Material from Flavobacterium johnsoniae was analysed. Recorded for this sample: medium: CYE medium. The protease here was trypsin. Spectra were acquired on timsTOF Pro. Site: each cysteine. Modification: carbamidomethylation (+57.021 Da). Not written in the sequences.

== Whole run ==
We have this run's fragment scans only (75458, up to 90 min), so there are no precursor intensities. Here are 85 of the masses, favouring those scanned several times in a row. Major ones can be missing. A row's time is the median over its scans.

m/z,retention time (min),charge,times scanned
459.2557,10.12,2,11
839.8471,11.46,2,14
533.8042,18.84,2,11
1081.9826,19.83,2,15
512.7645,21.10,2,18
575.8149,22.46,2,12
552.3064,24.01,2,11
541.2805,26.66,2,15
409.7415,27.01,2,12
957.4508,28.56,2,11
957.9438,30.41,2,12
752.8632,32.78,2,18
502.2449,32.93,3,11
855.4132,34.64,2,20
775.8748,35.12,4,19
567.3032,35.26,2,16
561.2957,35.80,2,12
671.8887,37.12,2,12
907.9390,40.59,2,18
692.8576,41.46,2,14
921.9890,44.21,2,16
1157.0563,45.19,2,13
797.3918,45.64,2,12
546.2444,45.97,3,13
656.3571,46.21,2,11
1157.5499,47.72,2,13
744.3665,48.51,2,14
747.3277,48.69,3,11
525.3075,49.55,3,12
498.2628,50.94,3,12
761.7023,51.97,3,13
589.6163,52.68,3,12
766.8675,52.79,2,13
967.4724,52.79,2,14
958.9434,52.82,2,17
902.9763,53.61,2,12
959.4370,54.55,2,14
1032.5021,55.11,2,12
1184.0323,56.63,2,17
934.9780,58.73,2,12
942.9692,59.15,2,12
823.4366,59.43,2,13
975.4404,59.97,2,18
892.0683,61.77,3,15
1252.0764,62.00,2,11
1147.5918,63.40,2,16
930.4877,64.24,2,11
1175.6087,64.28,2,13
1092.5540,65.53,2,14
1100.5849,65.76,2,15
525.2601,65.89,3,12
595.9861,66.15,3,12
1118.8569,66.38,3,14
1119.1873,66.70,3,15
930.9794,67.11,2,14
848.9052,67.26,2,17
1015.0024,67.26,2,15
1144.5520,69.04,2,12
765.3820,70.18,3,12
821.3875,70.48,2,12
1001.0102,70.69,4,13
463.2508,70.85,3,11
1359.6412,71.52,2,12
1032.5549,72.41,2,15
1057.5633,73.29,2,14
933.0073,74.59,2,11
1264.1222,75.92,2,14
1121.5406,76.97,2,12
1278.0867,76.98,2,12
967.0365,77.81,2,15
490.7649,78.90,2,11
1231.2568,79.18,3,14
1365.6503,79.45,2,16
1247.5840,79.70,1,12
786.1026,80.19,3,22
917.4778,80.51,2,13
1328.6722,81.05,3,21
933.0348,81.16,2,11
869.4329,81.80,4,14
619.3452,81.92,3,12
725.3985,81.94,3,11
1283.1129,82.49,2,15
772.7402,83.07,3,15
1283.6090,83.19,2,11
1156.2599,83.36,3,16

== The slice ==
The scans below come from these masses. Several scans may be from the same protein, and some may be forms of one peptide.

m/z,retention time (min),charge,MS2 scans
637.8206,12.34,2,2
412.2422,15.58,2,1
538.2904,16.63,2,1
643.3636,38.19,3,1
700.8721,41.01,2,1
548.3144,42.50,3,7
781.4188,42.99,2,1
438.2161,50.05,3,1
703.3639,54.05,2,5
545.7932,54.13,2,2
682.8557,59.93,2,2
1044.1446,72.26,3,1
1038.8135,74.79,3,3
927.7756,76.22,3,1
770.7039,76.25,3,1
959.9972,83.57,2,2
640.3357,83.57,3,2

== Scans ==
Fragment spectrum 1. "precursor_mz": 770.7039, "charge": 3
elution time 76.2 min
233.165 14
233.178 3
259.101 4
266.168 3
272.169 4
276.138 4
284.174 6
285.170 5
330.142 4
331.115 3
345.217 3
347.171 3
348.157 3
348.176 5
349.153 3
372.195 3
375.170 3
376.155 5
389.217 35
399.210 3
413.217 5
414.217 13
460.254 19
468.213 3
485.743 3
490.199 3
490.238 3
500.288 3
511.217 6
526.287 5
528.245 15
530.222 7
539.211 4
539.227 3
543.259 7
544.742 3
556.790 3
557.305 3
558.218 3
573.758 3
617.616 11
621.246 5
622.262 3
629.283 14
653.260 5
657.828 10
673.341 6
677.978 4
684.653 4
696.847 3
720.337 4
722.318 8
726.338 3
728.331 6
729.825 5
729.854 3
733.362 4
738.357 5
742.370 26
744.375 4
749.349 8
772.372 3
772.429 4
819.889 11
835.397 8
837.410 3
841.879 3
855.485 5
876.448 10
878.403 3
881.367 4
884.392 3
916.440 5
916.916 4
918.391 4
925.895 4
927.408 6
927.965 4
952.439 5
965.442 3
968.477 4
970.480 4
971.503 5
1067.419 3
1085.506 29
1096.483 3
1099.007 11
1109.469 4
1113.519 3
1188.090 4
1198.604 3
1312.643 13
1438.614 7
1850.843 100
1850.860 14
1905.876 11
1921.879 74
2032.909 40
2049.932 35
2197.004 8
Explained peaks:
233.165: a(2)
284.174: y(2)
347.171: int(FQA)
372.195: b(3)-NH3
389.217: b(3)
413.217: y(3)
460.254: b(4)
485.743: y(8)++
511.217: y(4)-NH3
528.245: y(4)
539.211: int(PDYY)
543.259: y(9)++
557.305: b(5)
629.283: y(5)
653.260: int(PDYYN)
738.357: y(12)++
742.370: y(6)
819.889: y(13)++
835.397: b(7)
916.916: y(15)-H2O++
952.439: y(16)-H2O++
970.480: y(8)
1085.506: y(9)
1099.007: y(18)++
1198.604: y(10)
1312.643: y(11)
1438.614: b(12)-NH3
1850.843: y(15)
1921.879: y(16)
2032.909: y(17)-NH3
2049.932: y(17)
2197.004: y(18)
Possible peptides:
1. LFQAPDYYNLDDLLTDEHK, 99%
From: glutaryl-CoA dehydrogenase (ETF) (SAMN05444388_101658, A0A1M5H1K0)

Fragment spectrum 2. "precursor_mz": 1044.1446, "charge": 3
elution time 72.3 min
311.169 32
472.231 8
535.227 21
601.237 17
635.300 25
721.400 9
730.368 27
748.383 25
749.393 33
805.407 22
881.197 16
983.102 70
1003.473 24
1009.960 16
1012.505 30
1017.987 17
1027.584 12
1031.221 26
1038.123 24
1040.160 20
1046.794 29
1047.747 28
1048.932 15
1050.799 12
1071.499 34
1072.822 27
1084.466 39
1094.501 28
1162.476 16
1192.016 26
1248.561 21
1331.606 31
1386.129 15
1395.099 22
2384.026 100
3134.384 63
Explained peaks:
472.231: b(5)
635.300: b(6)
730.368: b(7)-H2O
748.383: b(7)
805.407: b(8)
1009.960: y(19)++
1038.123: p-H2O+++
1094.501: b(10)-H2O
1192.016: y(22)++
1248.561: y(23)++
Possible peptides:
1. LATGEYIGCFGLTEPDHGSDPGSM(ox)ITNFK, 60%
From: glutaryl-CoA dehydrogenase (ETF) (SAMN05444388_101658, A0A1M5H1K0), if the peptide is right

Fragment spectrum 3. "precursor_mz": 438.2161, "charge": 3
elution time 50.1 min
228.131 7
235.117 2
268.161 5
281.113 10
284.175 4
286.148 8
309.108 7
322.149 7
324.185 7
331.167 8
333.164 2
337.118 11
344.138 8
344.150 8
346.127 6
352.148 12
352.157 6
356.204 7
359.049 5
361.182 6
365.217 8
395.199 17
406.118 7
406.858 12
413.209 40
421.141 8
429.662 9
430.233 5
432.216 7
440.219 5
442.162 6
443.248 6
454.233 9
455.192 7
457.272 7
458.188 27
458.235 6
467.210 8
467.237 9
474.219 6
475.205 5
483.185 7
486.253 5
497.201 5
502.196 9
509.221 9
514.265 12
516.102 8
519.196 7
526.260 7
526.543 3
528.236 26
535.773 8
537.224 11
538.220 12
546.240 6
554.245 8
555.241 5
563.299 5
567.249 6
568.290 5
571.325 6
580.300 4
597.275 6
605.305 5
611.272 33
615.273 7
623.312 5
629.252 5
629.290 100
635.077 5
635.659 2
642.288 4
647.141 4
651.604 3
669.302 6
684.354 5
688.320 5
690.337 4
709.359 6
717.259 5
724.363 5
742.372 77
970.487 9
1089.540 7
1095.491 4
Compared with scan 1, the neutral mass is about 997.46 Da lighter. The peaks in common include scan 1's y(2), y(3), y(4), y(5), y(6) and y(8).
Explained peaks:
228.131: b(2)
284.175: y(2)
346.127: int(TDE)
395.199: y(3)-H2O
413.209: y(3)
432.216: p-H2O+++
443.248: int(DLLT)
458.188: b(4)
483.185: int(TDEH)
528.236: y(4)
554.245: b(5)-NH3
611.272: y(5)-H2O
629.290: y(5)
684.354: b(6)
724.363: y(6)-H2O
742.372: y(6)
970.487: y(8)
Possible peptides:
1. NLDDLLTDEHK, 99%
From: glutaryl-CoA dehydrogenase (ETF) (SAMN05444388_101658, A0A1M5H1K0)

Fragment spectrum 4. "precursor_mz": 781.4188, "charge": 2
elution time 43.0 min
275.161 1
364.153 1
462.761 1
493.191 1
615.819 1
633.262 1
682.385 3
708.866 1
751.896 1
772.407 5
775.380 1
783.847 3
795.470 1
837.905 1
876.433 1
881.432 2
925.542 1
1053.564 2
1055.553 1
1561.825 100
Explained peaks:
462.761: b(8)++
682.385: b(6)
772.407: p-H2O++
795.470: b(7)
1053.564: b(9)
1561.825: p
Possible peptides:
1. REVSPIIEEYAQK, 90%
From: glutaryl-CoA dehydrogenase (ETF) (SAMN05444388_101658, A0A1M5H1K0)

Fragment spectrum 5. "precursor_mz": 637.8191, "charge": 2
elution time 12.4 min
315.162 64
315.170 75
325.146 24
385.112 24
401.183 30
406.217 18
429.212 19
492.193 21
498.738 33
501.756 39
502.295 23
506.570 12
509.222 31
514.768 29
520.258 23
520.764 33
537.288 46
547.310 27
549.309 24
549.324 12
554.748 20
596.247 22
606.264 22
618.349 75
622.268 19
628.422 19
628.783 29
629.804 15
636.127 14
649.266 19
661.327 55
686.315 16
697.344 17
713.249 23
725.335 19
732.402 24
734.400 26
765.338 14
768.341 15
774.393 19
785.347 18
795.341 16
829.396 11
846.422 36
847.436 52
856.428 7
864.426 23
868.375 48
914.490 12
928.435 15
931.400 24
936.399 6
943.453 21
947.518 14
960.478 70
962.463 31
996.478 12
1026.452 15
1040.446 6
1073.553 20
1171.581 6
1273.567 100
Explained peaks:
315.170: b(3)
401.183: int(NNAT)
429.212: b(4)
537.288: y(10)++
547.310: y(5)
618.349: y(6)
732.402: y(7)
829.396: b(8)
846.422: y(8)
928.435: b(9)
943.453: y(9)-NH3
960.478: y(9)
1073.553: y(10)
Possible peptides:
1. NSLNNNATVAEK, 95%
From: Outer membrane protein beta-barrel domain-containing protein (Fjoh_0072, A5FNV8)

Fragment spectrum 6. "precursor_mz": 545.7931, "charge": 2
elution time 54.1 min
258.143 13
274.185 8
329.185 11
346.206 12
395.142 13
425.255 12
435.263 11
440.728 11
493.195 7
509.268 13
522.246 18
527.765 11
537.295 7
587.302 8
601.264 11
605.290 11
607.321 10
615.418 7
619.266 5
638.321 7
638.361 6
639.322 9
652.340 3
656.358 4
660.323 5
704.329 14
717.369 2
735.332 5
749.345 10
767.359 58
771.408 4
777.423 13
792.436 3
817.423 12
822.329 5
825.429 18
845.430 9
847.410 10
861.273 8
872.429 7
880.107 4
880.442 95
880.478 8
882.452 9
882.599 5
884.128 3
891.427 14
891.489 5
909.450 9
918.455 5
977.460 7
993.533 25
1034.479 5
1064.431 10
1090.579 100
Explained peaks:
258.143: y(2)-NH3
329.185: y(3)-NH3
346.206: y(3)
435.263: b(4)-H2O
440.728: y(7)++
493.195: int(EEYA)
509.268: y(4)
638.321: y(5)
749.345: y(6)-H2O
767.359: y(6)
880.442: y(7)
993.533: y(8)
1090.579: p
Possible peptides:
1. PIIEEYAQK, 99%
From: glutaryl-CoA dehydrogenase (ETF) (SAMN05444388_101658, A0A1M5H1K0)

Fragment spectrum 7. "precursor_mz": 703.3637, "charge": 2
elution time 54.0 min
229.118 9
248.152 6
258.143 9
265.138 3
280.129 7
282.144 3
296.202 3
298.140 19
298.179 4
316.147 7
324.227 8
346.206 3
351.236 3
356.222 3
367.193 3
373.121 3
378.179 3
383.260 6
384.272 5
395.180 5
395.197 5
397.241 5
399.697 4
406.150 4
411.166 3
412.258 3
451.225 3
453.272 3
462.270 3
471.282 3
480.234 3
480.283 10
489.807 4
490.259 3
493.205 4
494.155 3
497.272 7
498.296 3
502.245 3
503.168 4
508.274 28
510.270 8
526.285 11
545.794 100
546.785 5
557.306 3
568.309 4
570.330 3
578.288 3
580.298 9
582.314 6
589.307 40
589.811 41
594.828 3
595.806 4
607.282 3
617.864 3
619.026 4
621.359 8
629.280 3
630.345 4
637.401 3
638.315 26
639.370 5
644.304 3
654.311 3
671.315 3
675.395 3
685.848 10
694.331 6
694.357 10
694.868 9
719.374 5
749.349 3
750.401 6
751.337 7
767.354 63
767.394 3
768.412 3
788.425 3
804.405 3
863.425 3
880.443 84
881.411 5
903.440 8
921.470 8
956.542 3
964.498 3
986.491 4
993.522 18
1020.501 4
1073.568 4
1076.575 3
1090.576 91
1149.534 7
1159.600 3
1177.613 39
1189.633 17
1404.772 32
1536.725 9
Against scan 6, the neutral mass is about 315.14 Da heavier. Shared peaks include that scan's y(3), y(5), y(6), y(7) and y(8).
Explained peaks:
229.118: b(2)
258.143: y(2)-NH3
298.140: b(3)-H2O
316.147: b(3)
324.227: int(PII)
346.206: y(3)
395.197: b(4)-H2O
397.241: int(VSPI)
453.272: int(PIIE)
497.272: y(8)++
508.274: b(5)-H2O
526.285: b(5)
545.794: y(9)++
580.298: y(10)-H2O++
582.314: int(PIIEE)
589.307: y(10)++
589.811: y(10)++ iso1
621.359: b(6)-H2O
638.315: y(5)
639.370: b(6)
694.357: p-H2O++
749.349: y(6)-H2O
750.401: b(7)-H2O
767.354: y(6)
768.412: b(7)
863.425: y(7)-NH3
880.443: y(7)
993.522: y(8)
1090.576: y(9)
1159.600: y(10)-H2O
1177.613: y(10)
Possible peptides:
1. EVSPIIEEYAQK, 99%
From: glutaryl-CoA dehydrogenase (ETF) (SAMN05444388_101658, A0A1M5H1K0)

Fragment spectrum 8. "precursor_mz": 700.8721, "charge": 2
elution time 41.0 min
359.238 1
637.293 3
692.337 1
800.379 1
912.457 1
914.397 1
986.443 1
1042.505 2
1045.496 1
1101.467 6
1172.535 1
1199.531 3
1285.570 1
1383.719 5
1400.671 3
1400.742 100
Explained peaks:
359.238: y(3)
800.379: b(7)
1042.505: b(9)
1400.742: p
Possible peptides:
1. RNNVNMAIEIAR, 60%
From: glutaryl-CoA dehydrogenase (ETF) (SAMN05444388_101658, A0A1M5H1K0), if the peptide is right

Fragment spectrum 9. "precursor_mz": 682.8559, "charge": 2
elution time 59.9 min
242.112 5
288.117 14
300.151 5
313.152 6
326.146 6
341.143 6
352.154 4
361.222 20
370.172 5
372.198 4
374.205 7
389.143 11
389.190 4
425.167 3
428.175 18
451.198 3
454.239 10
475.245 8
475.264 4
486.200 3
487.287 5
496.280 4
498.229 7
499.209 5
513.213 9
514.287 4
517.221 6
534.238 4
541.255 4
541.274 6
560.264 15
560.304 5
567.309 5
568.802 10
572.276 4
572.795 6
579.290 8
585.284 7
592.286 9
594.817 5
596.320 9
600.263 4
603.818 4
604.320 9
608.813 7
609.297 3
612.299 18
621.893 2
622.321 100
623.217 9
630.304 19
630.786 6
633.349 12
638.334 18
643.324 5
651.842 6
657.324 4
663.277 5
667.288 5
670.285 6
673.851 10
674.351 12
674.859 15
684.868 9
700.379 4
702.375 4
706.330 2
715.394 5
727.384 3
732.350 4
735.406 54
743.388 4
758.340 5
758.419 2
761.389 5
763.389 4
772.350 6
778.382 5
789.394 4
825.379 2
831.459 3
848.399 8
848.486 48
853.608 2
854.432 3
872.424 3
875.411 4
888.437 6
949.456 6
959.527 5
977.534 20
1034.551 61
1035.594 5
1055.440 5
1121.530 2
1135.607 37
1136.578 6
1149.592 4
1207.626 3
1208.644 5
Explained peaks:
288.117: int(TGE)
313.152: b(4)-H2O
370.172: b(5)-H2O
475.245: y(4)
499.209: b(6)-H2O
517.221: b(6)
594.817: y(11)-H2O++
603.818: y(11)++
604.320: y(5)-H2O
612.299: b(7)-H2O
622.321: y(5)
630.304: b(7)
638.334: y(12)-H2O++
673.851: p-H2O++
674.351: p-NH3++
715.394: a(8)
735.406: y(6)
743.388: b(8)
831.459: y(7)-NH3
848.486: y(7)
959.527: y(8)-H2O
977.534: y(8)
1034.551: y(9)
1135.607: y(10)
Possible peptides:
1. ASATGELIFDNVK, 99%
From: glutaryl-CoA dehydrogenase (ETF) (SAMN05444388_101658, A0A1M5H1K0)

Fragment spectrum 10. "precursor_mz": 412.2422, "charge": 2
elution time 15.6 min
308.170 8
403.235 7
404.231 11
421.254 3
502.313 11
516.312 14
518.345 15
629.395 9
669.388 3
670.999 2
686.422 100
Explained peaks:
308.170: b(3)
421.254: b(4)
502.313: b(5)-H2O
516.312: y(4)
629.395: y(5)
669.388: y(6)-NH3
686.422: y(6)
Possible peptides:
1. HGLIVER, 99%
From: glutaryl-CoA dehydrogenase (ETF) (SAMN05444388_101658, A0A1M5H1K0)

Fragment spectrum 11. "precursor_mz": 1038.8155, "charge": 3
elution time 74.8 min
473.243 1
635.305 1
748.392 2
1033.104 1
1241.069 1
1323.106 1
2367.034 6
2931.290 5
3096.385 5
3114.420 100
Explained peaks:
635.305: b(6)
748.392: b(7)
2367.034: y(22)
3114.420: p
Possible peptides:
1. LATGEYIGCFGLTEPDHGSDPGSMITNFK, 60%
From: glutaryl-CoA dehydrogenase (ETF) (SAMN05444388_101658, A0A1M5H1K0), if the peptide is right

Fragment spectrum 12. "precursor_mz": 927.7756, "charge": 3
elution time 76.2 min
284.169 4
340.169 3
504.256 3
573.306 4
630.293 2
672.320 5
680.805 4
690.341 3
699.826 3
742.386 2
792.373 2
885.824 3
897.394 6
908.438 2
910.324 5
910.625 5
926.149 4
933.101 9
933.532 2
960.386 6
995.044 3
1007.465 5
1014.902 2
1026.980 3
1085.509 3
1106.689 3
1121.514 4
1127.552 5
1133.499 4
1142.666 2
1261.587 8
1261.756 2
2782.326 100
Relative to scan 1, the neutral mass is about 471.22 Da heavier. The peaks in common include that scan's y(2), y(6) and y(9).
Explained peaks:
284.169: y(2)
340.169: b(3)-NH3
742.386: y(6)
792.373: b(13)++
1085.509: y(9)
1127.552: b(19)++
1261.587: y(21)++
Possible peptides:
1. MKPDLFQAPDYYNLDDLLTDEHK, 90%
From: glutaryl-CoA dehydrogenase (ETF) (SAMN05444388_101658, A0A1M5H1K0)

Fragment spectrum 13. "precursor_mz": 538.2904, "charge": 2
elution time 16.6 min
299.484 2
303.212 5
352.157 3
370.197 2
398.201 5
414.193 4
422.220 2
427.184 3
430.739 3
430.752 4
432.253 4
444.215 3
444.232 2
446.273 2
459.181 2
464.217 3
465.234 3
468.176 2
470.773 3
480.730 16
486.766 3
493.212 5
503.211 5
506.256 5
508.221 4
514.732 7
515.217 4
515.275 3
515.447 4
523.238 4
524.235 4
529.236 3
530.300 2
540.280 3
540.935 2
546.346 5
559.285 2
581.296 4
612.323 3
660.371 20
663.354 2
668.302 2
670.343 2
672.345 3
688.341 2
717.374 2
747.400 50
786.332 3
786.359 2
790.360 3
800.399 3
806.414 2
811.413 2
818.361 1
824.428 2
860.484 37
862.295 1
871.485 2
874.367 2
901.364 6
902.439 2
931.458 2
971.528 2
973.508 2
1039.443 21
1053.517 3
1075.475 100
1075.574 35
Explained peaks:
303.212: y(2)
398.201: b(4)-H2O
430.739: y(7)++
432.253: y(3)
660.371: y(5)
747.400: y(6)
860.484: y(7)
971.528: y(8)-NH3
1075.574: p
Possible peptides:
1. SQLSDIEKR, 98%
From: Outer membrane protein beta-barrel domain-containing protein (Fjoh_0072, A5FNV8)

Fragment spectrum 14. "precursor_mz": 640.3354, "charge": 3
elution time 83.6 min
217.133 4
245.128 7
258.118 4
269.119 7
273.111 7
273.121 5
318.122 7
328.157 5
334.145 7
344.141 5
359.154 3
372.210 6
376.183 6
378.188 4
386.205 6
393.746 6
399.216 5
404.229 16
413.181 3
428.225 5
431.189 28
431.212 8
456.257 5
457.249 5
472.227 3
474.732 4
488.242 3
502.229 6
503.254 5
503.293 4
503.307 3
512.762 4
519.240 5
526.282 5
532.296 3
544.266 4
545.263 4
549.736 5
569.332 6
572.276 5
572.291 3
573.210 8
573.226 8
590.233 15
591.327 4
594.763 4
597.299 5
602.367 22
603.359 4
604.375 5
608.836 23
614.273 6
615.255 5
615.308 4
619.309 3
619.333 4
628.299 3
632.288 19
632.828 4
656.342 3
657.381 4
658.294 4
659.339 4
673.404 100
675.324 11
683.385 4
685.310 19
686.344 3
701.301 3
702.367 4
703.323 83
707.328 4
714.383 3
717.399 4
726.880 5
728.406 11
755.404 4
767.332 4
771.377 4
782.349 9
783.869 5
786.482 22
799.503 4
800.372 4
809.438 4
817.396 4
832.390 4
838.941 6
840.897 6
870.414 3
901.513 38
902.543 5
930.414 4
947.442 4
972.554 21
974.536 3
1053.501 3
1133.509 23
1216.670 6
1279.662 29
Explained peaks:
217.133: int(PF-CO)
245.128: int(PF)
273.121: int(SNA)
318.122: b(2)
386.205: int(ISNA)
393.746: y(7)++
404.229: y(3)
431.189: int(PFAD)
431.212: b(3)
456.257: int(AVVW)
503.293: y(4)
602.367: y(5)
608.836: y(11)++
614.273: b(5)-H2O
615.255: b(5)-NH3
632.288: b(5)
673.404: y(6)
675.324: a(6)
685.310: b(6)-H2O
703.323: b(6)
786.482: y(7)
800.372: b(7)
901.513: y(8)
930.414: b(8)-NH3
947.442: b(8)
972.554: y(9)
1133.509: b(10)
1216.670: y(11)
Possible peptides:
1. MWISNAPFADIAVVWAK, 99%
From: glutaryl-CoA dehydrogenase (ETF) (SAMN05444388_101658, A0A1M5H1K0)

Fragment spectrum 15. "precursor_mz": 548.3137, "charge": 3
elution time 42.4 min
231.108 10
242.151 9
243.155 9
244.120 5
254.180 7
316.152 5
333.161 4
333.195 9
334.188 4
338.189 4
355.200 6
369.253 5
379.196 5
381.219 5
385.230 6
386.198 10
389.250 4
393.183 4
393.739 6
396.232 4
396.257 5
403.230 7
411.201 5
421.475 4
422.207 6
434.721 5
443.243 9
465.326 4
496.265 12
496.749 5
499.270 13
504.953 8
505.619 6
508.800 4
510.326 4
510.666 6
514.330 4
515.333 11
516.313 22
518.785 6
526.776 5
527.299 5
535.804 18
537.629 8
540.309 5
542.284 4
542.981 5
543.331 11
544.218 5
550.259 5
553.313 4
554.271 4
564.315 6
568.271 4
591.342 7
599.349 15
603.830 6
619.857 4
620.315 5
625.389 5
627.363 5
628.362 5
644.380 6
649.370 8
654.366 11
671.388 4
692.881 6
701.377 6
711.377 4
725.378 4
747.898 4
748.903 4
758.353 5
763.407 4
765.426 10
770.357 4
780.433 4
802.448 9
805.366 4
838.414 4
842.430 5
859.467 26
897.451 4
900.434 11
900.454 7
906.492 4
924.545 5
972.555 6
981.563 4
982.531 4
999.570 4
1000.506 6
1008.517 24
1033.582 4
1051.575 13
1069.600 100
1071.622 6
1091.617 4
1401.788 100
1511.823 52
Explained peaks:
242.151: b(2)
333.195: int(FGK)
386.198: y(3)-NH3
403.230: y(3)
516.313: y(4)
564.315: b(11)++
599.349: y(11)++
644.380: y(5)
654.366: b(6)-NH3
671.388: b(6)
692.881: y(13)-NH3++
748.903: b(14)++
765.426: y(14)++
802.448: y(7)
842.430: y(8)-NH3
859.467: y(8)
972.555: y(9)
981.563: b(10)-H2O
982.531: b(10)-NH3
999.570: b(10)
1051.575: y(10)-H2O
1069.600: y(10)
1401.788: y(13)
1511.823: y(14)-H2O
Possible peptides:
1. IQFGKPIGGTQLQQK, 99%
From: glutaryl-CoA dehydrogenase (ETF) (SAMN05444388_101658, A0A1M5H1K0)

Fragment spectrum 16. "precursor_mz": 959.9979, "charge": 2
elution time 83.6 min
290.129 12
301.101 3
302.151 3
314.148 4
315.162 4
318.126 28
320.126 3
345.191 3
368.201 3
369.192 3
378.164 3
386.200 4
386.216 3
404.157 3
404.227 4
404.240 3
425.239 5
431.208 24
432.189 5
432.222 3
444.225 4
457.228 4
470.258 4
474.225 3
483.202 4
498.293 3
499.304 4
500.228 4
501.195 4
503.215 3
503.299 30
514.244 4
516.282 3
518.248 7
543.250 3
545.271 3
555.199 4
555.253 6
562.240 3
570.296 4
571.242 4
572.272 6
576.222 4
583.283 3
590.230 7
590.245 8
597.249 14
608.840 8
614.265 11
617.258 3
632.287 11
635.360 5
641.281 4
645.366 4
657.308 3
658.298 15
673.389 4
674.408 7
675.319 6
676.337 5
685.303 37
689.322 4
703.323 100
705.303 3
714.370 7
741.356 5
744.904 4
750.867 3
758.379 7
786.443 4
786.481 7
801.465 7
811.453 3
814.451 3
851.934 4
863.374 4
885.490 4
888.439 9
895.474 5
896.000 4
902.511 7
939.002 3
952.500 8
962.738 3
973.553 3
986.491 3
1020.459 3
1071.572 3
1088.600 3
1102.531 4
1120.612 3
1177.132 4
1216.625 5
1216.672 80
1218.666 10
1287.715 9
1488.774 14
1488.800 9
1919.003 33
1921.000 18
Same neutral mass as scan 14, at another charge and at about the same time. The peaks in common include that scan's b(3), b(5), b(6), y(3), y(4), y(7), y(11) and y(11)++.
Explained peaks:
290.129: a(2)
318.126: b(2)
386.200: int(ISNA)
386.216: y(3)-H2O
404.227: y(3)
431.208: b(3)
500.228: b(4)-H2O
503.299: y(4)
518.248: b(4)
608.840: y(11)++
614.265: b(5)-H2O
632.287: b(5)
635.360: y(12)-H2O++
685.303: b(6)-H2O
703.323: b(6)
744.904: y(14)++
786.481: y(7)
885.490: y(16)-H2O++
1216.672: y(11)
1287.715: y(12)
1488.774: y(14)
Possible peptides:
1. MWISNAPFADIAVVWAK, 99%
From: glutaryl-CoA dehydrogenase (ETF) (SAMN05444388_101658, A0A1M5H1K0)

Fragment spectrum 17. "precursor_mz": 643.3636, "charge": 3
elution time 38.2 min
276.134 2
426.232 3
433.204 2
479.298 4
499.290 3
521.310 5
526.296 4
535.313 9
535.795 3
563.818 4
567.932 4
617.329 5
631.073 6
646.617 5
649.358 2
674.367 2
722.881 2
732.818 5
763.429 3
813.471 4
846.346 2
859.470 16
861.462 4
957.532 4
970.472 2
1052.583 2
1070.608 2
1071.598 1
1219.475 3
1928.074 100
Explained peaks:
426.232: int(PIGGT)
499.290: y(4)-NH3
526.296: b(9)-H2O++
535.313: b(9)++
563.818: b(10)++
674.367: b(5)
763.429: b(14)++
859.470: b(7)
1052.583: b(9)-NH3
1928.074: p
Possible peptides:
1. ERIQFGKPIGGTQLQQK, 90%
From: glutaryl-CoA dehydrogenase (ETF) (SAMN05444388_101658, A0A1M5H1K0)

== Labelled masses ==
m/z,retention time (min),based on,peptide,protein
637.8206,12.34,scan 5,NSLNNNATVAEK,Outer membrane protein beta-barrel domain-containing protein (A5FNV8)
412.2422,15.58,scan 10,HGLIVER,glutaryl-CoA dehydrogenase (ETF) (A0A1M5H1K0)
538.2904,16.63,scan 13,SQLSDIEKR,Outer membrane protein beta-barrel domain-containing protein (A5FNV8)
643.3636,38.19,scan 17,ERIQFGKPIGGTQLQQK,glutaryl-CoA dehydrogenase (ETF) (A0A1M5H1K0)
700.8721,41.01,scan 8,RNNVNMAIEIAR (uncertain),"glutaryl-CoA dehydrogenase (ETF) (A0A1M5H1K0), if the peptide is right"
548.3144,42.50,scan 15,IQFGKPIGGTQLQQK,glutaryl-CoA dehydrogenase (ETF) (A0A1M5H1K0)
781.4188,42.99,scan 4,REVSPIIEEYAQK,glutaryl-CoA dehydrogenase (ETF) (A0A1M5H1K0)
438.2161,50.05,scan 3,NLDDLLTDEHK,glutaryl-CoA dehydrogenase (ETF) (A0A1M5H1K0)
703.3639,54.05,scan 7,EVSPIIEEYAQK,glutaryl-CoA dehydrogenase (ETF) (A0A1M5H1K0)
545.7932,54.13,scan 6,PIIEEYAQK,glutaryl-CoA dehydrogenase (ETF) (A0A1M5H1K0)
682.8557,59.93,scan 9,ASATGELIFDNVK,glutaryl-CoA dehydrogenase (ETF) (A0A1M5H1K0)
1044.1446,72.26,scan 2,LATGEYIGCFGLTEPDHGSDPGSM(ox)ITNFK (uncertain),"glutaryl-CoA dehydrogenase (ETF) (A0A1M5H1K0), if the peptide is right"
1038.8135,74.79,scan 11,LATGEYIGCFGLTEPDHGSDPGSMITNFK (uncertain),"glutaryl-CoA dehydrogenase (ETF) (A0A1M5H1K0), if the peptide is right"
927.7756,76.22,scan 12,MKPDLFQAPDYYNLDDLLTDEHK,glutaryl-CoA dehydrogenase (ETF) (A0A1M5H1K0)
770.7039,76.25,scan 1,LFQAPDYYNLDDLLTDEHK,glutaryl-CoA dehydrogenase (ETF) (A0A1M5H1K0)
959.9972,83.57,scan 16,MWISNAPFADIAVVWAK,glutaryl-CoA dehydrogenase (ETF) (A0A1M5H1K0)
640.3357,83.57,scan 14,MWISNAPFADIAVVWAK,glutaryl-CoA dehydrogenase (ETF) (A0A1M5H1K0)

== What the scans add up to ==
- Scans 1, 3, 4, 6, 7, 9, 10, 12, 14, 15, 16 and 17: 11 peptides of glutaryl-CoA dehydrogenase (ETF) (SAMN05444388_101658, A0A1M5H1K0). These scans cover residues 1-23, 35-47, 168-184, 191-197, 215-227 and 275-291 of its 393 residues. Scans 2, 8 and 11 may belong here too.
- Scans 5 and 13: 2 peptides of Outer membrane protein beta-barrel domain-containing protein (Fjoh_0072, A5FNV8). These scans cover residues 162-173 and 288-296 of its 658 residues.